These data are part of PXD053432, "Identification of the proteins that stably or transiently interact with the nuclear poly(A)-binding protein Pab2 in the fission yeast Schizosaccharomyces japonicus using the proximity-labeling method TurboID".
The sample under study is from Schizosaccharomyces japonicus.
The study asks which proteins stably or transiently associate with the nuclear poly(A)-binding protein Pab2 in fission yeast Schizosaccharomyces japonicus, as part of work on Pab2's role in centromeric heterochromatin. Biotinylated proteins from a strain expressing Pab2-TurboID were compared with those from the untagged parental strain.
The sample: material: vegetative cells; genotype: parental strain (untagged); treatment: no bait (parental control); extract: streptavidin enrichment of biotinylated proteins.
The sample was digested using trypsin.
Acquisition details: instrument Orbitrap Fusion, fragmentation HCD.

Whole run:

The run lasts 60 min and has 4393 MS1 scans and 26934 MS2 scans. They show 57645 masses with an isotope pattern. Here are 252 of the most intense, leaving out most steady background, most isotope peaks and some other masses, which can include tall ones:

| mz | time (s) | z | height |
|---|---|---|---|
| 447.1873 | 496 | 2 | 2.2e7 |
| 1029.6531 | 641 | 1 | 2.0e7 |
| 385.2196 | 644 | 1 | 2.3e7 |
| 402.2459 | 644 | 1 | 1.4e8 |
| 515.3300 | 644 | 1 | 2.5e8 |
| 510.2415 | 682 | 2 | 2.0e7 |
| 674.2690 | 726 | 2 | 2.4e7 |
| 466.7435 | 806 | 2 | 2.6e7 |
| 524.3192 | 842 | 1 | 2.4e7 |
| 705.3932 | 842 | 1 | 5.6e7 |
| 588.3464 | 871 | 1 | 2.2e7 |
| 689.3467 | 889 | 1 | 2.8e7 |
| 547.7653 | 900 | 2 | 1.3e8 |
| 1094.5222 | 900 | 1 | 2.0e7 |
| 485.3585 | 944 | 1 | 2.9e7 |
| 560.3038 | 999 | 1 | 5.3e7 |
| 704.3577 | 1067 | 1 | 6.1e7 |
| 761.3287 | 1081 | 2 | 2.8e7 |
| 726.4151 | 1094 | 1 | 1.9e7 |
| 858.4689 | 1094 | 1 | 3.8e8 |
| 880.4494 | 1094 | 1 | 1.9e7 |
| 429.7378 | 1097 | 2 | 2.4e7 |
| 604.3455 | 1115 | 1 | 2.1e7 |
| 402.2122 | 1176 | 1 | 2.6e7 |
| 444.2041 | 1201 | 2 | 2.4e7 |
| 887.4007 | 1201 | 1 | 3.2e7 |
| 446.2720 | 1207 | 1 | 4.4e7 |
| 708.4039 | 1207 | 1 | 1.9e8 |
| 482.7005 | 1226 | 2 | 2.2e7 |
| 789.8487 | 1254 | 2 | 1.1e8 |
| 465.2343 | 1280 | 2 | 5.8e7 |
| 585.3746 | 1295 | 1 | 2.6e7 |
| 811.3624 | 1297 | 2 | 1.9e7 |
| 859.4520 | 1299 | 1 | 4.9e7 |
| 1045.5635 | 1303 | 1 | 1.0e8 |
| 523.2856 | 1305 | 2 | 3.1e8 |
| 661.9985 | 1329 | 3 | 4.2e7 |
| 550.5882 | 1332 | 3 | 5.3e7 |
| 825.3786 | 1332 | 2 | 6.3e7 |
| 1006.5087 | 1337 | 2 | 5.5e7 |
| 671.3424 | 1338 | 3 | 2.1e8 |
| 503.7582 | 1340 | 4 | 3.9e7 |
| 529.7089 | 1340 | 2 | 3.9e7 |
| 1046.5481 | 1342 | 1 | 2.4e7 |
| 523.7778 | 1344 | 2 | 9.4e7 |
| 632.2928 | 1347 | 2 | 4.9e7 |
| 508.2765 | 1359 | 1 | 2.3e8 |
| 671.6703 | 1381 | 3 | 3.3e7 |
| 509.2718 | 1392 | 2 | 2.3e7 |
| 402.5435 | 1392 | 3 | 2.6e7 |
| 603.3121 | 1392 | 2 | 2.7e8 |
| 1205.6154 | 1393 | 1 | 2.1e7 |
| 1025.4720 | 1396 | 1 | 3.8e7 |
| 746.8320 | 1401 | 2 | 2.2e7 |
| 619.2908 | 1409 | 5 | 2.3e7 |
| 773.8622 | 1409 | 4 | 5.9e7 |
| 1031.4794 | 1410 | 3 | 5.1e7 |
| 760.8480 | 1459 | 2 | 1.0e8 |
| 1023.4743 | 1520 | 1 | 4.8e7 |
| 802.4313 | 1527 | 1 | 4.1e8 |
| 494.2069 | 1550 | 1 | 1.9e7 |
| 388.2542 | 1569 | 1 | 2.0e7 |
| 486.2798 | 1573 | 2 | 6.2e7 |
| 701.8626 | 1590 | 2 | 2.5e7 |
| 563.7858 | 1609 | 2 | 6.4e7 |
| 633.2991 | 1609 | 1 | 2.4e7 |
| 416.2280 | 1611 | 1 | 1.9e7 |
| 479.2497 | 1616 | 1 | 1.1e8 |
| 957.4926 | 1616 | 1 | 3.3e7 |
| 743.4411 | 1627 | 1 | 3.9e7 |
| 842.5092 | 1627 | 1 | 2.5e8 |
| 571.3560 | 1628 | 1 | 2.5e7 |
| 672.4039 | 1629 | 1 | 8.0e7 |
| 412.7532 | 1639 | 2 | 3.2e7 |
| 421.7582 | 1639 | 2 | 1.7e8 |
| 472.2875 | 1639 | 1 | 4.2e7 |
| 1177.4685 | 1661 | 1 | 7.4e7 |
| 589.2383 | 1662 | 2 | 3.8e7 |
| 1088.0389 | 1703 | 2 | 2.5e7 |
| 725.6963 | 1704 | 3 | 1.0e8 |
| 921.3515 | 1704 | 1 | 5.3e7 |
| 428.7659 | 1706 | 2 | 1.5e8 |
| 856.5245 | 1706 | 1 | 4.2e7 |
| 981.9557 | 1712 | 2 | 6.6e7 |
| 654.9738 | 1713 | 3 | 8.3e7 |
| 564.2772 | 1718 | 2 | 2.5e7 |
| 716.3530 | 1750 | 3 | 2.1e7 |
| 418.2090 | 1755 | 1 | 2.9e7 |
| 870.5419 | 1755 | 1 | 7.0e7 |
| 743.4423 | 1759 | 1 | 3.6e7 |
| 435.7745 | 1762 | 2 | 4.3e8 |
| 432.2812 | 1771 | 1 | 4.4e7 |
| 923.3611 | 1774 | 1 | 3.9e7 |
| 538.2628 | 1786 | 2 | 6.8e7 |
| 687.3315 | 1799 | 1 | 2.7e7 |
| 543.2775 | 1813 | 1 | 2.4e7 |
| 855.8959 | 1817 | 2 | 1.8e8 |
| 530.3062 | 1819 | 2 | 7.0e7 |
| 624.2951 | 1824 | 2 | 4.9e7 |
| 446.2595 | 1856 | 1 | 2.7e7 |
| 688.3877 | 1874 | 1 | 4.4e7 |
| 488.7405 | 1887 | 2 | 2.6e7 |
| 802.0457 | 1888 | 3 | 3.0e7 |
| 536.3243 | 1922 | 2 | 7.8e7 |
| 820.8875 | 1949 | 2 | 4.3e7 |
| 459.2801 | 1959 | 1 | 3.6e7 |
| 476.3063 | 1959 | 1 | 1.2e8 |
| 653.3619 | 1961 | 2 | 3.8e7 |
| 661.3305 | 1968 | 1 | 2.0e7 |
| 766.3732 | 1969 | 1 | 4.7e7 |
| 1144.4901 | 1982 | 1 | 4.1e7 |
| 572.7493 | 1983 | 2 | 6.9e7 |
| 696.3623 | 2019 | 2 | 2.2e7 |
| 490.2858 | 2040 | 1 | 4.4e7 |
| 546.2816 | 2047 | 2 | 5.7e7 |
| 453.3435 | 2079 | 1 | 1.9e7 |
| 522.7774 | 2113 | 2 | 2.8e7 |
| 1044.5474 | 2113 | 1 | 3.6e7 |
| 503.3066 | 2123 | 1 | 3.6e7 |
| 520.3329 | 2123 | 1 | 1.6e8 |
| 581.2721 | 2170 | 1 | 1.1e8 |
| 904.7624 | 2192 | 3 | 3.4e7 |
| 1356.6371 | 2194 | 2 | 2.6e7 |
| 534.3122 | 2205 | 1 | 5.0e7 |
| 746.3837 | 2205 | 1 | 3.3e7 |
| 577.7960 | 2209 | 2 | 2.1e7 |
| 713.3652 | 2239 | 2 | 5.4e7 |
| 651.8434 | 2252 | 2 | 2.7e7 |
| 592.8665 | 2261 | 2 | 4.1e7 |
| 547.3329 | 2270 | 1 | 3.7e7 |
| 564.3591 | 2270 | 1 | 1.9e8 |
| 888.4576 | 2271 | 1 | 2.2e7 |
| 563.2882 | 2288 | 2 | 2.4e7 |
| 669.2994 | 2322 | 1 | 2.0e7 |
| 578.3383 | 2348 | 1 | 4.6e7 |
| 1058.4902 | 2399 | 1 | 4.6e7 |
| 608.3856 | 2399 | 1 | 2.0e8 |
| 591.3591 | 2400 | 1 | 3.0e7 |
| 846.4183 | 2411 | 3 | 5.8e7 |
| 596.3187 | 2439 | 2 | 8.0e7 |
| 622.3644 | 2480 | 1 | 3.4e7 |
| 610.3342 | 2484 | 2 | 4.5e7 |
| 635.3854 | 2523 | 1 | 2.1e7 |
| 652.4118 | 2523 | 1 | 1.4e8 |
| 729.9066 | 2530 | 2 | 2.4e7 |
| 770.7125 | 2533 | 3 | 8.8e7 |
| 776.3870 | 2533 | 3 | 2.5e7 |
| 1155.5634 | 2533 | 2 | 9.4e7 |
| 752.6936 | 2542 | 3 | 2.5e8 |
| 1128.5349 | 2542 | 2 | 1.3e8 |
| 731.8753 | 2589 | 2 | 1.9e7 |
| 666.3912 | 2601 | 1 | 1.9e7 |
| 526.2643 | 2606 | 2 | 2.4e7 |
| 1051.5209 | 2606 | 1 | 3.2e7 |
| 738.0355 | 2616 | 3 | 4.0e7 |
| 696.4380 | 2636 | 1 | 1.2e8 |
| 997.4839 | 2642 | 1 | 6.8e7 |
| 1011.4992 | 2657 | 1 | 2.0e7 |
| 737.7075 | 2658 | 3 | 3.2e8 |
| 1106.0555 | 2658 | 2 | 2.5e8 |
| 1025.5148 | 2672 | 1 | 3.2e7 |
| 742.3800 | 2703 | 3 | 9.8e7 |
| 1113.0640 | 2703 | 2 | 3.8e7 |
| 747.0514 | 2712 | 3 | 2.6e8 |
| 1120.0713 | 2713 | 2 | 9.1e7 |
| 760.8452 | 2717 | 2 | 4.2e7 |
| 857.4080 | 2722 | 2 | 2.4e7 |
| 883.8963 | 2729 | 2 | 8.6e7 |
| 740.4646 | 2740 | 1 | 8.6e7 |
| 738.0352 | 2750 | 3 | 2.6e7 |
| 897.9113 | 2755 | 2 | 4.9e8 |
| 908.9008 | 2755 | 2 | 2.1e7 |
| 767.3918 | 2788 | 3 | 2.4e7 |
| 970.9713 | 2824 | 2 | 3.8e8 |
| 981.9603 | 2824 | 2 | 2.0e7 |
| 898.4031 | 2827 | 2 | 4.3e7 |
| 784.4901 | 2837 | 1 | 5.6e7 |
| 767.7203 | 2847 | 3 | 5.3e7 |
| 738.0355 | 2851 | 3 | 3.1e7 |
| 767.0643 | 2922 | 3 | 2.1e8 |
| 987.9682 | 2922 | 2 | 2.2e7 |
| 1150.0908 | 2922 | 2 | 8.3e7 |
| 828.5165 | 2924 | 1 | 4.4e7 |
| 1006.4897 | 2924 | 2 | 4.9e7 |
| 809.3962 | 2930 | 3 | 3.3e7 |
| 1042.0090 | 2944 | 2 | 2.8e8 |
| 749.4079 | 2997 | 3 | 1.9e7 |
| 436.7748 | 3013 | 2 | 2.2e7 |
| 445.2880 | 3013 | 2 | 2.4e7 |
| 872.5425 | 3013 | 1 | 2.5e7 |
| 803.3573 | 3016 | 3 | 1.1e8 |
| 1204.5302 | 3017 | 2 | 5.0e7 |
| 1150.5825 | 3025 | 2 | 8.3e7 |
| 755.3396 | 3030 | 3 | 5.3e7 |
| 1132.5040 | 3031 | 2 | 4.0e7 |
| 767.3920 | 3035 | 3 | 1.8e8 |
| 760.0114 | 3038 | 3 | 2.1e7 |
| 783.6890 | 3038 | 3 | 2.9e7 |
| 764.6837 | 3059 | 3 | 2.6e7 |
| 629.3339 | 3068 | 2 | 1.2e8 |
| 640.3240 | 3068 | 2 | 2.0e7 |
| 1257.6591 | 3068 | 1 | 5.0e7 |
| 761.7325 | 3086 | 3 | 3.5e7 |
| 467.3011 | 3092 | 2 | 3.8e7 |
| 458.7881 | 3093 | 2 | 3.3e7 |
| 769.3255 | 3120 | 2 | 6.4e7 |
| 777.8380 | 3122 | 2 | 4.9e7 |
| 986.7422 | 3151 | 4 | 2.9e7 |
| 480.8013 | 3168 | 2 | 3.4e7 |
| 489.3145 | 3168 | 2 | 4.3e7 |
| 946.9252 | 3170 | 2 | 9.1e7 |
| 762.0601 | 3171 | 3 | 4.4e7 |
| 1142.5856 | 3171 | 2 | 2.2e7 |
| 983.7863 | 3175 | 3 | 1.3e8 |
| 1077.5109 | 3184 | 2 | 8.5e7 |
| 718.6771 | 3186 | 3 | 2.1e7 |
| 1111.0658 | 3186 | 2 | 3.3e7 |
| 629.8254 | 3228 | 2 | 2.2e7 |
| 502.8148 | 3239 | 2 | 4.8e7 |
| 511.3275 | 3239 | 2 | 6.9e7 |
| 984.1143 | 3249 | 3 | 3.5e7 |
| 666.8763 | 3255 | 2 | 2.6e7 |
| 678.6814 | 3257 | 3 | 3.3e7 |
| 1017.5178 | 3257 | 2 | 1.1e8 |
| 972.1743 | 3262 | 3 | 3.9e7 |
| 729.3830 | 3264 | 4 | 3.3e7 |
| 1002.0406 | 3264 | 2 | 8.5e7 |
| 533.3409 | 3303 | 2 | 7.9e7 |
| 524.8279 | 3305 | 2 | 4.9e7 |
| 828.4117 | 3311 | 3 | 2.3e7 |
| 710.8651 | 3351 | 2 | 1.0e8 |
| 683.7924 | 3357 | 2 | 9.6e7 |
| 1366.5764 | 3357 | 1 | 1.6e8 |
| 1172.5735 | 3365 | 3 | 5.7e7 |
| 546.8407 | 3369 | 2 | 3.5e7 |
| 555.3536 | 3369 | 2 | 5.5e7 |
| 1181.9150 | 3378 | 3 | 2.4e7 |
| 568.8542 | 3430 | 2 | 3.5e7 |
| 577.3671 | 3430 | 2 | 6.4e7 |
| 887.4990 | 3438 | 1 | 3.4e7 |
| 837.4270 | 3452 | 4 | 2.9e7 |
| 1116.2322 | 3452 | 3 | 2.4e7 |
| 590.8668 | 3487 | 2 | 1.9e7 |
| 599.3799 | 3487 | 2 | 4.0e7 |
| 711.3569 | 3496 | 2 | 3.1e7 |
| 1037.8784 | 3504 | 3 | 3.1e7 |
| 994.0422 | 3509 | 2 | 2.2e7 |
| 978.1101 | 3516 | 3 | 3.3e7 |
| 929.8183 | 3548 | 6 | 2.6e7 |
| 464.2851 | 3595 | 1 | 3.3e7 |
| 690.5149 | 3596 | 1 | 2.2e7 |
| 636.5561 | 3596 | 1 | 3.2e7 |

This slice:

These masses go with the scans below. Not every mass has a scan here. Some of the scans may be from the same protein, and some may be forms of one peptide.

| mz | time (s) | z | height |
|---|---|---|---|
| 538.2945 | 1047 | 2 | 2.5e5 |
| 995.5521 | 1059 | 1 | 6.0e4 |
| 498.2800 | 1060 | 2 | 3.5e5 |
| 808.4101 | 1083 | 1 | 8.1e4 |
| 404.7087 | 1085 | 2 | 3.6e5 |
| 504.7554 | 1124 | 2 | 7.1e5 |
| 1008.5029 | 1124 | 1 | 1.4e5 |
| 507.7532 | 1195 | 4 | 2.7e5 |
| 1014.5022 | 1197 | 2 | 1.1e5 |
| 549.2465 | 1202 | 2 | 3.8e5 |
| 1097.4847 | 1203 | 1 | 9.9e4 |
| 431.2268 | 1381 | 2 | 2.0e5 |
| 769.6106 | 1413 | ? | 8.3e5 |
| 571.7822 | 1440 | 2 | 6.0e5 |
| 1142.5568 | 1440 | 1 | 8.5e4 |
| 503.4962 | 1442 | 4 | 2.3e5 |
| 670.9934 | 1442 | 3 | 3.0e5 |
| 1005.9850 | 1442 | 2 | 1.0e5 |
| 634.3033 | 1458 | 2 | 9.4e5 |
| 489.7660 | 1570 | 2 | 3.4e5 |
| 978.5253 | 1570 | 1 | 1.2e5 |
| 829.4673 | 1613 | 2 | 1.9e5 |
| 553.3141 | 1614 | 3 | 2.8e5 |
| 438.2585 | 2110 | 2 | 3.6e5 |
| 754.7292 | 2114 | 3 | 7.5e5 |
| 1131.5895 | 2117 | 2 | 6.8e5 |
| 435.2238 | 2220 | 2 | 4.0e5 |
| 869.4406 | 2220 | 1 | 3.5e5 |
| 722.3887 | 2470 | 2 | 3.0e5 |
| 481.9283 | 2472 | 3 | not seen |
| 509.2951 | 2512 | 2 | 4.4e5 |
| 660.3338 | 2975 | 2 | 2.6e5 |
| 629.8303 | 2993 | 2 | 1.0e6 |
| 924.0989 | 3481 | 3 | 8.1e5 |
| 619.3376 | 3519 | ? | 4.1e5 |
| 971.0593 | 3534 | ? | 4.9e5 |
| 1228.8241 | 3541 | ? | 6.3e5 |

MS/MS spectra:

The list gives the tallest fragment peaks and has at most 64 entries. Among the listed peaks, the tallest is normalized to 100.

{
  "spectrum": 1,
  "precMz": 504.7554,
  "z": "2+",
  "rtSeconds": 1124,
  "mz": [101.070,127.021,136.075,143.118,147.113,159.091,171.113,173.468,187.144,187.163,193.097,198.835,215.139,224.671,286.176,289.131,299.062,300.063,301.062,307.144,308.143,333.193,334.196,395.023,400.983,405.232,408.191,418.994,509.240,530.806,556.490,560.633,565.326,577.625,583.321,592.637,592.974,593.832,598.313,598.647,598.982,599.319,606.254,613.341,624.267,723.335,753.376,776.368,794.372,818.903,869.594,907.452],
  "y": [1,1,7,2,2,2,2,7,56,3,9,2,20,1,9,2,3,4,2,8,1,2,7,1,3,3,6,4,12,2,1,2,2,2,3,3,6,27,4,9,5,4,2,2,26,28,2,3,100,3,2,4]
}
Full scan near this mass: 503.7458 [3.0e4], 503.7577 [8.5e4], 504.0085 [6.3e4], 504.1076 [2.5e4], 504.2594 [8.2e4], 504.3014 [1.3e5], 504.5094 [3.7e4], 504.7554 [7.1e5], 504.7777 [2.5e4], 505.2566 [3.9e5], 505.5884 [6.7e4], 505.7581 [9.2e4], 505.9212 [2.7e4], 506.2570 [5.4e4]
Sequences that fit:
  TLAVDTTC(cam)K (0.99)
From: Transketolase (tkt1, B6K5F9)
Peak identities: AV-28 internal at 143.118; y1 at 147.113; AV internal at 171.113; a2 at 187.144; b2 at 215.139; b3 at 286.176; y2-18 at 289.131; y2 at 307.144; y3 at 408.191; y4 at 509.240; y5-18 at 606.254; y5 at 624.267; y6 at 723.335; y7-18 at 776.368; y7 at 794.372; y8 at 907.452

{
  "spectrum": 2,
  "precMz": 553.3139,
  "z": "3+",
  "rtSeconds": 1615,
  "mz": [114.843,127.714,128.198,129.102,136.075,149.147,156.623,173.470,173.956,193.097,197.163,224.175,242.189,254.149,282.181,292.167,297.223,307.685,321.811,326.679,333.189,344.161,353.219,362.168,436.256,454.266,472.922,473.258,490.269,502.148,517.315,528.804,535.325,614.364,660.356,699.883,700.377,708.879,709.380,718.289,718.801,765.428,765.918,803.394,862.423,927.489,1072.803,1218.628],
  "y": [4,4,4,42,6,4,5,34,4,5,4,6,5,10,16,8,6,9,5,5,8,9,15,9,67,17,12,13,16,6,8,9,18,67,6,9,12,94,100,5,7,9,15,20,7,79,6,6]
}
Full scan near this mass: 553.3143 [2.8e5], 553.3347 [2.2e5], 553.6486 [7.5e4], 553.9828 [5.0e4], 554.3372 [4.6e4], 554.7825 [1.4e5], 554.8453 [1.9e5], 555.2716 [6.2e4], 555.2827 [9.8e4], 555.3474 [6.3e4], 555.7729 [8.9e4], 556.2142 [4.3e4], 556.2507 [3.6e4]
Sequences that fit:
  KLPTYKPTDPAIASR (0.99)
From: Transketolase (tkt1, B6K5F9)
Peak identities: imm(Y) at 136.075; b2-18 at 224.175; b2 at 242.189; PAI internal at 282.181; y6^2 at 307.685; y3 at 333.189; PAIA internal at 353.219; y13^3 at 472.922; y13^3 iso1 at 473.258; PTYK internal at 490.269; y5 at 517.315; y6 at 614.364; y12^2 at 660.356; y13-18^2 at 699.883; y13-17^2 at 700.377; y13^2 at 708.879; y13^2 iso1 at 709.380; y14^2 at 765.428; y9 at 927.489; y11 at 1218.628

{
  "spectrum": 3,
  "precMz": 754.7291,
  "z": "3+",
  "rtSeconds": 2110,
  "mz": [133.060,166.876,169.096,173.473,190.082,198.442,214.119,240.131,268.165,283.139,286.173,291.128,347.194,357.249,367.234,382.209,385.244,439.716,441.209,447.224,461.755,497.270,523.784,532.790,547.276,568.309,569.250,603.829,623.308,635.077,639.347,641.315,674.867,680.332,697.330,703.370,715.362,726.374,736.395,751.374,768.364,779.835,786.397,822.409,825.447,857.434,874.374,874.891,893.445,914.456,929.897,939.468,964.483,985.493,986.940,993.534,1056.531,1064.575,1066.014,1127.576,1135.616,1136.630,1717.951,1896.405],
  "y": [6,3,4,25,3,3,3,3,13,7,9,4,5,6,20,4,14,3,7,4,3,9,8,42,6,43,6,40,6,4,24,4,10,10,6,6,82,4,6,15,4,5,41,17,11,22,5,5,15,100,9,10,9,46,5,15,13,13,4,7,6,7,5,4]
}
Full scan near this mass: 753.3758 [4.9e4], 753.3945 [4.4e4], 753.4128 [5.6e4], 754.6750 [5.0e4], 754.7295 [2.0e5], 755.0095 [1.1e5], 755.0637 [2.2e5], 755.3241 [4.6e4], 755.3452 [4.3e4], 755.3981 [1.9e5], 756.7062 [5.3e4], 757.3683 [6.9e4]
Sequences that fit:
  LATVPSGGAAPAAAAAAGAAPAAEEAK (0.99)
From: 60S acidic ribosomal protein P2B subunit (rpp202, B6JZT8)
Peak identities: AP internal at 169.096; AAA internal at 214.119; b3-18 at 268.165; b3 at 286.173; y3 at 347.194; a4 at 357.249; b4-18 at 367.234; PAAAA internal at 382.209; b4 at 385.244; PSGGAA internal at 441.209; y5 at 547.276; y7 at 715.362; b9-18 at 736.395; y8 at 786.397; b10 at 825.447; y9 at 857.434; y10 at 914.456; y23^2 at 939.468; y11 at 985.493; b12 at 993.534; y12 at 1056.531; b13 at 1064.575; y13 at 1127.576; b14 at 1135.616

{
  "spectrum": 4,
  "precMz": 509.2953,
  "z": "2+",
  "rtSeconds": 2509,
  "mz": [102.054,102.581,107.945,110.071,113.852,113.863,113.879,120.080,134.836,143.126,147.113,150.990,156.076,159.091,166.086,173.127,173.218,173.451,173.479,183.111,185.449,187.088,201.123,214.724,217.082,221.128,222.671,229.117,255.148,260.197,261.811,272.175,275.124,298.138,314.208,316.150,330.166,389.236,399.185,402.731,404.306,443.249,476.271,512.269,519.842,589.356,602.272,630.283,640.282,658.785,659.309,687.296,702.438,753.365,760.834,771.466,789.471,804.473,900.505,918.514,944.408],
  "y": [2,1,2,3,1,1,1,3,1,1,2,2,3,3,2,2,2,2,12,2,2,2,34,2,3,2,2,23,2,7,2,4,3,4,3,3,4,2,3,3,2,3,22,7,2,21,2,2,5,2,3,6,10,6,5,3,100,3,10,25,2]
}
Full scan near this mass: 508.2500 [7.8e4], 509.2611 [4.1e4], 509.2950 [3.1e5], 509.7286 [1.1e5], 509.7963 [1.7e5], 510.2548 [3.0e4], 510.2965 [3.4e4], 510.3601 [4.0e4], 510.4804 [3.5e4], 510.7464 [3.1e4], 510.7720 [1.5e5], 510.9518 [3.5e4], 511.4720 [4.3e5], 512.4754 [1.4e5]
Sequences that fit:
  VESLISELK (0.99)
From: 60S acidic ribosomal protein P2B subunit (rpp202, B6JZT8)
Peak identities: imm(E) at 102.054; y1 at 147.113; a2 at 201.123; ES internal at 217.082; b2 at 229.117; y2 at 260.197; b3-18 at 298.138; SLI internal at 314.208; b3 at 316.150; ESL internal at 330.166; y3 at 389.236; ESLI internal at 443.249; y4 at 476.271; y5 at 589.356; y6 at 702.438; y7-18 at 771.466; y7 at 789.471; y8-18 at 900.505; y8 at 918.514

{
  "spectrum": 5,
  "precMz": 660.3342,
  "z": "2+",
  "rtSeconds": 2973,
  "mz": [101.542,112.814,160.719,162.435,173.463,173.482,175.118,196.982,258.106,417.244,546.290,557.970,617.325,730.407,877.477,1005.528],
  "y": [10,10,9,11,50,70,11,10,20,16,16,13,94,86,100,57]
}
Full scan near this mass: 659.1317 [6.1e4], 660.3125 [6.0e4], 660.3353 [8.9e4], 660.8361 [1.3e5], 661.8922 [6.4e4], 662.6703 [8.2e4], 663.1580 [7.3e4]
Sequences that fit:
  GGAEQFIAEIER (0.99)
From: T-complex protein 1 subunit eta (cct7, B6K1J7)
Peak identities: y1 at 175.118; EQ internal at 258.106; y3 at 417.244; y4 at 546.290; y5 at 617.325; y6 at 730.407; y7 at 877.477; y8 at 1005.528

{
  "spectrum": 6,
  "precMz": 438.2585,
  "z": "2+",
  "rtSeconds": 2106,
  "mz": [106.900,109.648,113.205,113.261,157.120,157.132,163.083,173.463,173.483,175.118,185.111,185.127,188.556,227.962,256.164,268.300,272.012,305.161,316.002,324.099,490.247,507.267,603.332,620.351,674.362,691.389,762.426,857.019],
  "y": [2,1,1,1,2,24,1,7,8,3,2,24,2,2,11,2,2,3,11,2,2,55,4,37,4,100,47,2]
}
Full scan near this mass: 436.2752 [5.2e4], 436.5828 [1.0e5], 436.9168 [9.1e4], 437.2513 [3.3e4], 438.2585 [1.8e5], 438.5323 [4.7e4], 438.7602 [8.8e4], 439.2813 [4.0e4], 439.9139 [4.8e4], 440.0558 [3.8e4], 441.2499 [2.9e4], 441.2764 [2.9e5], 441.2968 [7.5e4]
Sequences that fit:
  LAALGQFR (0.99)
From: Transketolase (tkt1, B6K5F9)
Peak identities: a2 at 157.132; y1 at 175.118; b2 at 185.127; b3 at 256.164; y2-17 at 305.161; y4-17 at 490.247; y4 at 507.267; y5-17 at 603.332; y5 at 620.351; y6-17 at 674.362; y6 at 691.389; y7 at 762.426

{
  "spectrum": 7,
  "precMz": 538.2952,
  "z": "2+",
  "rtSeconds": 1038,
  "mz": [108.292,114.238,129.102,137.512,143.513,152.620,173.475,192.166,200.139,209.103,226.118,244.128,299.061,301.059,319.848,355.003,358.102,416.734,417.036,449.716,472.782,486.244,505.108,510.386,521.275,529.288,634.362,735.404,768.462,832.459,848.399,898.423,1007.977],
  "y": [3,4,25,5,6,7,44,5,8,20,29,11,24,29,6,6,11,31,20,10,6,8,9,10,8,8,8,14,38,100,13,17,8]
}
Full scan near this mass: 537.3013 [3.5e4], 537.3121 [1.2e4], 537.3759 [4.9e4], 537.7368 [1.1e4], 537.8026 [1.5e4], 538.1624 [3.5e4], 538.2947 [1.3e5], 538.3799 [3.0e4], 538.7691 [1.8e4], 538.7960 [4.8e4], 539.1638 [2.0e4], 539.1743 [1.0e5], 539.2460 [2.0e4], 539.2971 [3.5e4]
Sequences that fit:
  DKPTLINM(ox)K (0.80)
From: Transketolase (tkt1, B6K5F9), if the peptide is right
Peak identities: y1-18 at 129.102; b2-18 at 226.118; b2 at 244.128; y7^2 at 416.734; y4 at 521.275; parent-18^2 at 529.288; y5 at 634.362; y6 at 735.404; y7-64 at 768.462; y7 at 832.459

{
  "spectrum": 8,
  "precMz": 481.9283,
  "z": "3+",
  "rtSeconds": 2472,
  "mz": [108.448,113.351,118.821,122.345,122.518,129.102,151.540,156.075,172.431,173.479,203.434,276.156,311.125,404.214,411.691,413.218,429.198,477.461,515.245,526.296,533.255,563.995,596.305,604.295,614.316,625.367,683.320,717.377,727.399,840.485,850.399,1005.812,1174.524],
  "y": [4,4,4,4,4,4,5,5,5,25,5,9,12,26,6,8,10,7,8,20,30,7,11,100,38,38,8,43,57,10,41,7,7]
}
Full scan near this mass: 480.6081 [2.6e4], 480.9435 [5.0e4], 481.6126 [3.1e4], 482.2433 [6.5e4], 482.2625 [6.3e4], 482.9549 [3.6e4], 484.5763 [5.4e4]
Sequences that fit:
  GKDLEALIAEGAEK (0.90)
From: 60S acidic ribosomal protein P2B subunit (rpp202, B6JZT8)
Peak identities: y1-18 at 129.102; y2 at 276.156; y4 at 404.214; DLEA internal at 429.198; y5-18 at 515.245; y5 at 533.255; b6-18 at 596.305; y6 at 604.295; b6 at 614.316; y7 at 717.377; b7 at 727.399; b8 at 840.485

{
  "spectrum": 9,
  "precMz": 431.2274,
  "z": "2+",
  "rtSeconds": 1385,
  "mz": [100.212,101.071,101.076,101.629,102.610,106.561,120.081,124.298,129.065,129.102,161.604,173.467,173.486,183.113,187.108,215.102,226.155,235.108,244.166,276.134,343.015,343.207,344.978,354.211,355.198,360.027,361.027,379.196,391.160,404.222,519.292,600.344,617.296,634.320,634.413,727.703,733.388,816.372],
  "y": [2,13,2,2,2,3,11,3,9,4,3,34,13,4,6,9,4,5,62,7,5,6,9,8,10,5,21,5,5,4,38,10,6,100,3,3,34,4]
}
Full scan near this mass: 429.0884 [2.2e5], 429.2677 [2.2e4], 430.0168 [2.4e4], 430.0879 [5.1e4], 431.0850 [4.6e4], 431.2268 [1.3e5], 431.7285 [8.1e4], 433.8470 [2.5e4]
Sequences that fit:
  GAVDFQPK (0.85)
From: Transketolase (tkt1, B6K5F9)
Peak identities: a2 at 101.071; imm(F) at 120.081; b2 at 129.065; y1-18 at 129.102; VD-28 internal at 187.108; VD internal at 215.102; y2-18 at 226.155; y2 at 244.166; FQ internal at 276.134; y3-18 at 354.211; y3-17 at 355.198; DFQ internal at 391.160; y4 at 519.292; y5-17 at 617.296; y5 at 634.320; y6 at 733.388

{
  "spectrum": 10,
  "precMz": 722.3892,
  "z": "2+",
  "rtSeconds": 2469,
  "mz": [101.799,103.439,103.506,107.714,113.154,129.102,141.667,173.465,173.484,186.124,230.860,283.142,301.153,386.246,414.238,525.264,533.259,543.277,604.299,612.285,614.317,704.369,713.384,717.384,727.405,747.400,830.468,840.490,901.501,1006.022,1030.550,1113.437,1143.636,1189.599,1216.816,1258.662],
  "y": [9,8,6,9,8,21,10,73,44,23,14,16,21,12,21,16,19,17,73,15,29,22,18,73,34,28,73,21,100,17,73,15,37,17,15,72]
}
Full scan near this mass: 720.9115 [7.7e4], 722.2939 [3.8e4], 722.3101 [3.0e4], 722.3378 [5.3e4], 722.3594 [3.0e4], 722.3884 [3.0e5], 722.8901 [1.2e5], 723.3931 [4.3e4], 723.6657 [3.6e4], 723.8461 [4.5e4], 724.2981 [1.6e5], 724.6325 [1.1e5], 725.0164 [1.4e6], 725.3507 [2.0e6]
Same neutral mass as scan 8, at another charge and at about the same time. The peaks in common include that scan's b6, b7, b8, y5, y6 and y7.
Sequences that fit:
  GKDLEALIAEGAEK (0.99)
From: 60S acidic ribosomal protein P2B subunit (rpp202, B6JZT8)
Peak identities: y1-18 at 129.102; b2 at 186.124; b3-18 at 283.142; b3 at 301.153; b4 at 414.238; b5-18 at 525.264; y5 at 533.259; b5 at 543.277; y6 at 604.299; b6 at 614.317; parent-18^2 at 713.384; y7 at 717.384; b7 at 727.405; y8 at 830.468; b8 at 840.490; y9 at 901.501; y10 at 1030.550; y11 at 1143.636; y12 at 1258.662

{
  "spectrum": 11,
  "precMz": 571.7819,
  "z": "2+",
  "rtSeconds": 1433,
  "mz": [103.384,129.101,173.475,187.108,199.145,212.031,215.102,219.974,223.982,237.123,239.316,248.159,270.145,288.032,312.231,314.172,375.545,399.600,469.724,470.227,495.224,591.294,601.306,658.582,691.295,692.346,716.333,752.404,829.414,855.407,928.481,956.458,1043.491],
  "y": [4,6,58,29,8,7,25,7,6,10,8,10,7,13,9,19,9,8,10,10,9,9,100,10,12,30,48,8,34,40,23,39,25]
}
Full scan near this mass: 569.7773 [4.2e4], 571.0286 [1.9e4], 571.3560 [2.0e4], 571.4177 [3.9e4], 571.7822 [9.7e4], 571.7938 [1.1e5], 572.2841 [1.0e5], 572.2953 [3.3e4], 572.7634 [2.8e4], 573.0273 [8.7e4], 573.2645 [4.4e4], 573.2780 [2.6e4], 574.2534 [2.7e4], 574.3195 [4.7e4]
Sequences that fit:
  VSTYTDLDTK (0.99)
From: Transketolase (tkt1, B6K5F9)
Peak identities: y1-18 at 129.101; b2 at 187.108; y2 at 248.159; b3-18 at 270.145; y8-18^2 at 469.724; y8-18^2 iso1 at 470.227; y5 at 591.294; y6 at 692.346; y7 at 855.407; y8 at 956.458; y9 at 1043.491
Further peaks fit a co-eluting peptide: DVVIDPQSNR [z=2] - b2 at 215.102; b3 at 314.172; y5 at 601.306; y6 at 716.333; y7 at 829.414; y8 at 928.481

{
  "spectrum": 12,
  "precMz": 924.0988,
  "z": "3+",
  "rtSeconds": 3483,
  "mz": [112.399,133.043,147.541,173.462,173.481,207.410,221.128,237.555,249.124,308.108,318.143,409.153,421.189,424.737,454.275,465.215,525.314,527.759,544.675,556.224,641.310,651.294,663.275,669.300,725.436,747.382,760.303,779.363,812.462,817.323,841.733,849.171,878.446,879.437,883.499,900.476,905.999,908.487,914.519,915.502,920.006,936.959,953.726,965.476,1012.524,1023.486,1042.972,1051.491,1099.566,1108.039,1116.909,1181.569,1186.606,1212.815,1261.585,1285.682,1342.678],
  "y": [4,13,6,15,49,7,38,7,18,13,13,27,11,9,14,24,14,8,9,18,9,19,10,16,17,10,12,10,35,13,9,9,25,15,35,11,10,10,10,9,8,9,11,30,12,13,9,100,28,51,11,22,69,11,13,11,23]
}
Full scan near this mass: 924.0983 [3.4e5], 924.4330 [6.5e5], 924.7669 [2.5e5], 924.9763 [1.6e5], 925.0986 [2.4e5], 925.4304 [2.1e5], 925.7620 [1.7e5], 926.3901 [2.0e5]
Sequences that fit:
  TFC(cam)FLGDGC(cam)LQEGVSSEASSLAGHLK (0.99)
From: Transketolase (tkt1, B6K5F9)
Peak identities: imm(C(cam)) at 133.043; a2 at 221.128; b2 at 249.124; FC(cam) internal at 308.108; b3 at 409.153; C(cam)FL internal at 421.189; y4 at 454.275; y5 at 525.314; b4 at 556.224; a5 at 641.310; b5-18 at 651.294; b5 at 669.300; y7 at 725.436; y8 at 812.462; y9 at 883.499; y18^2 at 936.959; y19^2 at 965.476; y10 at 1012.524; y21-17^2 at 1042.972; y21^2 at 1051.491; y11 at 1099.566; y22^2 at 1108.039; y23^2 at 1181.569; y12 at 1186.606; y24^2 at 1261.585; y13 at 1285.682; y14 at 1342.678

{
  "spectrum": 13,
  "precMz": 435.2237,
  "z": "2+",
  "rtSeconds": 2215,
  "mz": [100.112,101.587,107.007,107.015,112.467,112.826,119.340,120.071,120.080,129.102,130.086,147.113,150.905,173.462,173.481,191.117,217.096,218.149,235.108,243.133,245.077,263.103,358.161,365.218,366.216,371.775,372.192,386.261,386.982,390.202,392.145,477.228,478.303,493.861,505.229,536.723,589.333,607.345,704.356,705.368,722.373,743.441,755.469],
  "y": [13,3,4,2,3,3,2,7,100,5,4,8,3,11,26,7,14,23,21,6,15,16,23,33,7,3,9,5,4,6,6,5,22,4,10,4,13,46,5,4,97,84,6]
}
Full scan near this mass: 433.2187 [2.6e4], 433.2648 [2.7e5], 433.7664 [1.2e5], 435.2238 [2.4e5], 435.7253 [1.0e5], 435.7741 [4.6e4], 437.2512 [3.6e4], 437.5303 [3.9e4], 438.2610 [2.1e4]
Sequences that fit:
  FDELFAK (0.99)
From: Transketolase (tkt1, B6K5F9)
Peak identities: imm(F) at 120.080; y1-18 at 129.102; y1-17 at 130.086; y1 at 147.113; y2 at 218.149; a2 at 235.108; EL internal at 243.133; DE internal at 245.077; b2 at 263.103; DEL internal at 358.161; y3 at 365.218; ELF-18 internal at 372.192; ELF internal at 390.202; b3 at 392.145; y4 at 478.303; b4 at 505.229; y5-18 at 589.333; y5 at 607.345; y6-18 at 704.356; y6 at 722.373

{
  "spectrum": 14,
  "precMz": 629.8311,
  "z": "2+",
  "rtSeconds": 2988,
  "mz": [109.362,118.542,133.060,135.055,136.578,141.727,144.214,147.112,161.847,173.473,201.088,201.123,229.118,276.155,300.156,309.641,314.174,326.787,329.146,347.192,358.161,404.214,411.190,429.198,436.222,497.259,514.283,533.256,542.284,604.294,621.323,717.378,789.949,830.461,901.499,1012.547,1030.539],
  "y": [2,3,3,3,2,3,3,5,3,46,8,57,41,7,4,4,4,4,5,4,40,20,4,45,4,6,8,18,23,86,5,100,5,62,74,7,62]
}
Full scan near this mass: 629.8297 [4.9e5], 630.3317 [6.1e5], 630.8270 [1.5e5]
Compared with scan 8, the neutral mass is about 185.12 Da lighter. The peaks in common include that scan's y2, y4, y5, y6 and y7. Moved by the same mass: scan 8's b6 to 429.198 (b4 here), b7 to 542.284 (b5 here).
Sequences that fit:
  DLEALIAEGAEK (0.99)
From: 60S acidic ribosomal protein P2B subunit (rpp202, B6JZT8)
Peak identities: y1 at 147.112; EA internal at 201.088; a2 at 201.123; b2 at 229.118; y2 at 276.155; AEGA internal at 329.146; y3 at 347.192; b3 at 358.161; y4 at 404.214; b4-18 at 411.190; b4 at 429.198; a5 at 514.283; y5 at 533.256; b5 at 542.284; y6 at 604.294; parent-17^2 at 621.323; y7 at 717.378; y8 at 830.461; y9 at 901.499; y10 at 1030.539

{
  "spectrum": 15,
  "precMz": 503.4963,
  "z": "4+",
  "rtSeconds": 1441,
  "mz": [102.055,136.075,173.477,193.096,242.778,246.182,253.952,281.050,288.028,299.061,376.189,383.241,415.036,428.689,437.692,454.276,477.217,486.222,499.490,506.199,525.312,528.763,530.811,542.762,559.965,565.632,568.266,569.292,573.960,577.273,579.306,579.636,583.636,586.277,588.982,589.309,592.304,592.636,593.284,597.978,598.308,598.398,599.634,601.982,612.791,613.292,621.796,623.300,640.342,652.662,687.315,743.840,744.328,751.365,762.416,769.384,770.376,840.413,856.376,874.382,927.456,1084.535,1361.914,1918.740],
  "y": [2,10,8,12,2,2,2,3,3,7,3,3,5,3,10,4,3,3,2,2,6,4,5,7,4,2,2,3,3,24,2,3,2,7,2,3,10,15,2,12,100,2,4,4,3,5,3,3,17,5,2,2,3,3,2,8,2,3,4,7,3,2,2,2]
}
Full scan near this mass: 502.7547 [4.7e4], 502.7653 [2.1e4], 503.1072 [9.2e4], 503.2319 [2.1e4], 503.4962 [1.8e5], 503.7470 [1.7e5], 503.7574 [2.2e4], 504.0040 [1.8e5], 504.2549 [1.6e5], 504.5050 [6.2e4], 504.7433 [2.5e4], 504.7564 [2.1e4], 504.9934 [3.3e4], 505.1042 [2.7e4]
Sequences that fit:
  (pyro)-QGTHSVHGSPLSAEDAAHVK (0.99)
From: Transketolase (tkt1, B6K5F9)
Peak identities: imm(E) at 102.055; y2 at 246.182; y7-18^2 at 376.189; y3 at 383.241; b9-18^2 at 428.689; b9^2 at 437.692; y4 at 454.276; b10-18^2 at 477.217; b10^2 at 486.222; y5 at 525.312; b11^2 at 542.762; y11^2 at 569.292; b12-18^2 at 577.273; b12^2 at 586.277; b13-18^2 at 612.791; b13-17^2 at 613.292; b13^2 at 621.796; y6 at 640.342; b15^2 at 743.840; y7-18 at 751.365; y7 at 769.384; y8 at 840.413; b9-18 at 856.376; b9 at 874.382; y9 at 927.456

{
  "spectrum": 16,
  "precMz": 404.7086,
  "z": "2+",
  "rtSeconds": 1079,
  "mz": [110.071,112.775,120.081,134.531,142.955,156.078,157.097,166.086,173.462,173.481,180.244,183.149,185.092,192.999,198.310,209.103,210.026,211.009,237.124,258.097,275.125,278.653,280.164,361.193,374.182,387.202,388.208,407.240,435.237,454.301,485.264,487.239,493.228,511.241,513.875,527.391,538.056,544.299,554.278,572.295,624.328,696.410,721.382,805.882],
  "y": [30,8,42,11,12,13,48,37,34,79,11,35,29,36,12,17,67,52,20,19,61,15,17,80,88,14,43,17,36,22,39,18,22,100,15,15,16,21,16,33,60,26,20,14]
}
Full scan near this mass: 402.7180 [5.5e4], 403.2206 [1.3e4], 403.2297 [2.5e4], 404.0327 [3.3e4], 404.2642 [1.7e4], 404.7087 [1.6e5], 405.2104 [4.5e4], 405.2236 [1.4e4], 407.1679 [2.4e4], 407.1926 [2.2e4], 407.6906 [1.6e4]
Sequences that fit:
  SPIHHAF (0.99)
From: Transketolase (tkt1, B6K5F9)
Peak identities: imm(H) at 110.071; imm(F) at 120.081; a2 at 157.097; y1 at 166.086; b2 at 185.092; HA internal at 209.103; y2 at 237.124; HH internal at 275.125; b3-18 at 280.164; y6^2 at 361.193; y3 at 374.182; IHH internal at 388.208; a4 at 407.240; b4 at 435.237; PIHH internal at 485.264; y4-18 at 493.228; y4 at 511.241; a5 at 544.299; b5-18 at 554.278; b5 at 572.295; y5 at 624.328; y6 at 721.382

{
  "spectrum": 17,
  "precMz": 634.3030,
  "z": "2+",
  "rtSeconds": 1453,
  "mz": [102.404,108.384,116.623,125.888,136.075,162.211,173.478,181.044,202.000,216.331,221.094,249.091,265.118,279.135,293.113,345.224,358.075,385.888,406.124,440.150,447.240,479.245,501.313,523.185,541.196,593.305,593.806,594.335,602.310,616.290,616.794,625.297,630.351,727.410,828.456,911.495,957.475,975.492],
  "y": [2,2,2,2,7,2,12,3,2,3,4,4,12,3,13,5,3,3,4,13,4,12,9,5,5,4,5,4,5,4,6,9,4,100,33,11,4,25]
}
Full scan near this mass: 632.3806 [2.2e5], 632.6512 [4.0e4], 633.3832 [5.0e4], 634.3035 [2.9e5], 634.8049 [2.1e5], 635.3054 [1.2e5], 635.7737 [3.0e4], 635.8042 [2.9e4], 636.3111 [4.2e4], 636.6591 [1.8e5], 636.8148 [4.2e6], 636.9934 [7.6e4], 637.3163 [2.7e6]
Sequences that fit:
  YEM(ox)TPEGVAVR (0.99)
From: Transketolase (tkt1, B6K5F9)
Peak identities: imm(Y) at 136.075; M(ox)T-28 internal at 221.094; M(ox)T internal at 249.091; a2 at 265.118; b2 at 293.113; y3 at 345.224; b3 at 440.150; y9-18^2 at 479.245; y5 at 501.313; b4-18 at 523.185; b4 at 541.196; parent-18^2 at 625.297; y6 at 630.351; y7 at 727.410; y8 at 828.456; y9-64 at 911.495; y9-18 at 957.475; y9 at 975.492

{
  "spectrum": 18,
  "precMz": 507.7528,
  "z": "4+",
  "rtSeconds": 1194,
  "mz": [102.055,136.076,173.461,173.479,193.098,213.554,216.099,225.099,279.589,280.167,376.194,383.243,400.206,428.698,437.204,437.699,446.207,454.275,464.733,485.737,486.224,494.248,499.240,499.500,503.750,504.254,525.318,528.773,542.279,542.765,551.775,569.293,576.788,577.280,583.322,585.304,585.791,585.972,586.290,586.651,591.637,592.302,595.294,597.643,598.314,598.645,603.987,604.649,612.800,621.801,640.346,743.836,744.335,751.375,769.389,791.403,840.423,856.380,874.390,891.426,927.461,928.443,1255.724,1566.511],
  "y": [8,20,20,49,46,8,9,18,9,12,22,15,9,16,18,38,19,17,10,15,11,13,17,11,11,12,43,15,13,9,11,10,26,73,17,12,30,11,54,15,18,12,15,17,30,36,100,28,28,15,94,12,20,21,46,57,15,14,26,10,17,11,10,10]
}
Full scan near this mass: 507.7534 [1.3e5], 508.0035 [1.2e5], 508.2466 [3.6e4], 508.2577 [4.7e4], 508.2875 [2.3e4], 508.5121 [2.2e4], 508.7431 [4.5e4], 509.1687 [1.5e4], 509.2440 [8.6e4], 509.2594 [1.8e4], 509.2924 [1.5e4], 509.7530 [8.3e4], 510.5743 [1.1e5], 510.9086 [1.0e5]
Compared with scan 15, this peptide measures about 17.03 Da heavier. The peaks in common include scan 15's y3, y4, y5, y6, y7, y8, y9 and y11^2. Moved by the same mass, divided by the ion's charge: scan 15's b9 to 891.426, b9^2 to 446.207.
Sequences that fit:
  QGTHSVHGSPLSAEDAAHVK (0.90)
From: Transketolase (tkt1, B6K5F9)
Peak identities: imm(E) at 102.055; y7-18^2 at 376.194; y3 at 383.243; b9-18^2 at 437.204; b9-17^2 at 437.699; b9^2 at 446.207; y4 at 454.275; b10-18^2 at 485.737; b10-17^2 at 486.224; y5 at 525.318; b11-18^2 at 542.279; b11-17^2 at 542.765; y11^2 at 569.293; b12-18^2 at 585.791; b12-17^2 at 586.290; b13-17^2 at 621.801; y6 at 640.346; b15-17^2 at 743.836; b15-17^2 iso1 at 744.335; y7-18 at 751.375; y7 at 769.389; y8 at 840.423; b9-17 at 874.390; b9 at 891.426; y9 at 927.461

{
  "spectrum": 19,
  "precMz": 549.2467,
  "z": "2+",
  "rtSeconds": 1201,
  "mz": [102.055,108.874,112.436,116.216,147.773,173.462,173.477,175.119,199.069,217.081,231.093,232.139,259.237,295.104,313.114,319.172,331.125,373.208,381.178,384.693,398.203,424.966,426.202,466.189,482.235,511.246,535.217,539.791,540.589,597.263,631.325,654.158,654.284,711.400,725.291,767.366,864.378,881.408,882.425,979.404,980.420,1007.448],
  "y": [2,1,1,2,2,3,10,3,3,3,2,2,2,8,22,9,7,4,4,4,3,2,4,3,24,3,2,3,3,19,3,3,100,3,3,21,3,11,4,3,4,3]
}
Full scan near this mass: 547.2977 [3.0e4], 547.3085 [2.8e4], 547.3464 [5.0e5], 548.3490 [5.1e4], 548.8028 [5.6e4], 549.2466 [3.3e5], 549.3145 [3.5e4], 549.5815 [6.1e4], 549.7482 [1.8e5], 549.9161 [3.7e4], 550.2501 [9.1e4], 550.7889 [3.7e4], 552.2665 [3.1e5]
Sequences that fit:
  ESNLGDYSGR (0.99)
From: Transketolase (tkt1, B6K5F9)
Peak identities: a1 at 102.055; y1 at 175.119; b2-18 at 199.069; b2 at 217.081; y2 at 232.139; b3-18 at 313.114; y3 at 319.172; b3 at 331.125; b4-18 at 426.202; y4 at 482.235; y5 at 597.263; y6 at 654.284; y7 at 767.366; y8-17 at 864.378; y8 at 881.408

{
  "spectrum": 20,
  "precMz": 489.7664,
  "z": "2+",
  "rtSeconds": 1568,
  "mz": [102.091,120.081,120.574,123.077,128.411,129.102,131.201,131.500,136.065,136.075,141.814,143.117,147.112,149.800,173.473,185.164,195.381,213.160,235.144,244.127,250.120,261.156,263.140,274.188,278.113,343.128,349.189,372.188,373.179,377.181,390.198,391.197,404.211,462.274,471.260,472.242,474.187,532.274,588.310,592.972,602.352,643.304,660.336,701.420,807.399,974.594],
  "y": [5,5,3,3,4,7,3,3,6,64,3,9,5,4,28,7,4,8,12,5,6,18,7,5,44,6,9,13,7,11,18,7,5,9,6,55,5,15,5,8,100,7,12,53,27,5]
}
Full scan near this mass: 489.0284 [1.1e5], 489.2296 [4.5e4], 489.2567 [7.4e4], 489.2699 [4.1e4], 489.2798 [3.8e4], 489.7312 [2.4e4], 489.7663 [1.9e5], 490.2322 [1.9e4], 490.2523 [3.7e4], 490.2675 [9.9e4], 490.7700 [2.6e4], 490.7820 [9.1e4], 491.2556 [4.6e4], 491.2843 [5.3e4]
Sequences that fit:
  GGYVLVENK (0.99)
From: Transketolase (tkt1, B6K5F9)
Peak identities: y1-18 at 129.102; imm(Y) at 136.075; y1 at 147.112; VL-28 internal at 185.164; VL internal at 213.160; YV-28 internal at 235.144; y2-17 at 244.127; a3 at 250.120; y2 at 261.156; YV internal at 263.140; b3 at 278.113; a4 at 349.189; y3-18 at 372.188; b4 at 377.181; y3 at 390.198; y4-18 at 471.260; y4-17 at 472.242; y5 at 602.352; y6 at 701.420

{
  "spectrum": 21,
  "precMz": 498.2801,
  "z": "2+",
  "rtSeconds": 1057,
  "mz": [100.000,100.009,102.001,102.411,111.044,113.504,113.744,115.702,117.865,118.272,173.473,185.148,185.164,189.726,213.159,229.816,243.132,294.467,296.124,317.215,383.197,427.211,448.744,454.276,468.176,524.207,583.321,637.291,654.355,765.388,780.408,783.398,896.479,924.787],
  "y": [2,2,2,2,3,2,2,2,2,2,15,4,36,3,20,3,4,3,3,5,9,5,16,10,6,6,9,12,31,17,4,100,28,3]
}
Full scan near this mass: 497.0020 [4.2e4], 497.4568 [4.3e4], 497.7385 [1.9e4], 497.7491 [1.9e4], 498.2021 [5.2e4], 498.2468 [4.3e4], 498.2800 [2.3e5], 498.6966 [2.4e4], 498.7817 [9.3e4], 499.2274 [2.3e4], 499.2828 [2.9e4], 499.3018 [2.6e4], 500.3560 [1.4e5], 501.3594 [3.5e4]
Sequences that fit:
  VLEAEHGLK (0.99)
From: Transketolase (tkt1, B6K5F9)
Peak identities: a2 at 185.164; b2 at 213.159; LE internal at 243.132; y3 at 317.215; y7-18^2 at 383.197; y8^2 at 448.744; y4 at 454.276; y5 at 583.321; y6 at 654.355; y7-18 at 765.388; y7 at 783.398; y8 at 896.479

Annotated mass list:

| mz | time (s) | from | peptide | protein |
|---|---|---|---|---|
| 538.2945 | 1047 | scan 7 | DKPTLINM(ox)K (uncertain) | tkt1, if the peptide is right |
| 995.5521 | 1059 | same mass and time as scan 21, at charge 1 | VLEAEHGLK | tkt1 |
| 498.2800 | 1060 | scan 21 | VLEAEHGLK | tkt1 |
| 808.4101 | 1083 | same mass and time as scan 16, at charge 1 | SPIHHAF | tkt1 |
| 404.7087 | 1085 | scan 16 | SPIHHAF | tkt1 |
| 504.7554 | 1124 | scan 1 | TLAVDTTC(cam)K | tkt1 |
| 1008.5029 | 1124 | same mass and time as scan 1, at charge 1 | TLAVDTTC(cam)K | tkt1 |
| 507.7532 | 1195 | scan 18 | QGTHSVHGSPLSAEDAAHVK | tkt1 |
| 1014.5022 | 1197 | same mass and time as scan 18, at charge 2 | QGTHSVHGSPLSAEDAAHVK | tkt1 |
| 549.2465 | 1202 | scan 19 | ESNLGDYSGR | tkt1 |
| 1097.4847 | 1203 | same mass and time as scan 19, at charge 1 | ESNLGDYSGR | tkt1 |
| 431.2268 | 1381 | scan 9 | GAVDFQPK | tkt1 |
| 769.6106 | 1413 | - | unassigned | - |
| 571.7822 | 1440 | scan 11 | VSTYTDLDTK | tkt1 |
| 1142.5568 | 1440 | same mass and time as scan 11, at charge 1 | VSTYTDLDTK | tkt1 |
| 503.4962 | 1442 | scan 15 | (pyro)-QGTHSVHGSPLSAEDAAHVK | tkt1 |
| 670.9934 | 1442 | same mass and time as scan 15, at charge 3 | (pyro)-QGTHSVHGSPLSAEDAAHVK | tkt1 |
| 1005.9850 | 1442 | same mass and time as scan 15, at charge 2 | (pyro)-QGTHSVHGSPLSAEDAAHVK | tkt1 |
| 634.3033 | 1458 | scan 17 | YEM(ox)TPEGVAVR | tkt1 |
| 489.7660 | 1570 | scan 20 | GGYVLVENK | tkt1 |
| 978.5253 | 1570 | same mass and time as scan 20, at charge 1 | GGYVLVENK | tkt1 |
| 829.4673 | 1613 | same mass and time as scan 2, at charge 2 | KLPTYKPTDPAIASR | tkt1 |
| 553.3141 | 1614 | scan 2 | KLPTYKPTDPAIASR | tkt1 |
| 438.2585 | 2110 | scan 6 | LAALGQFR | tkt1 |
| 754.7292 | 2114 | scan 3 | LATVPSGGAAPAAAAAAGAAPAAEEAK | rpp202 |
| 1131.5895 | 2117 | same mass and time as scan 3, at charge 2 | LATVPSGGAAPAAAAAAGAAPAAEEAK | rpp202 |
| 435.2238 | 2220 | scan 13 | FDELFAK | tkt1 |
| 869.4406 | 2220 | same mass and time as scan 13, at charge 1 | FDELFAK | tkt1 |
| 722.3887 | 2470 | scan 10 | GKDLEALIAEGAEK | rpp202 |
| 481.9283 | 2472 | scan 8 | GKDLEALIAEGAEK | rpp202 |
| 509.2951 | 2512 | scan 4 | VESLISELK | rpp202 |
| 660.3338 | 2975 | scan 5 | GGAEQFIAEIER | cct7 |
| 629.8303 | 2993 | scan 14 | DLEALIAEGAEK | rpp202 |
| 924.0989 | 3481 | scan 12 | TFC(cam)FLGDGC(cam)LQEGVSSEASSLAGHLK | tkt1 |
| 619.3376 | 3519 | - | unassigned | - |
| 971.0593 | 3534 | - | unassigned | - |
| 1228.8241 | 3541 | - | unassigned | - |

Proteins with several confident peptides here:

- Scans 1, 2, 6, 9, 11, 12, 13, 15, 16, 17, 18, 19, 20 and 21: 13 peptides of Transketolase (tkt1, B6K5F9). These scans cover residues 2-11, 18-26, 155-180, 261-280, 315-321, 348-362, 396-413, 457-464, 547-555, 577-585, 652-662 and 678-684 of its 684 residues. Scan 7 may belong here too.
- Scans 3, 4, 8, 10 and 14: 4 peptides of 60S acidic ribosomal protein P2B subunit (rpp202, B6JZT8). These scans cover residues 39-88 of its 109 residues.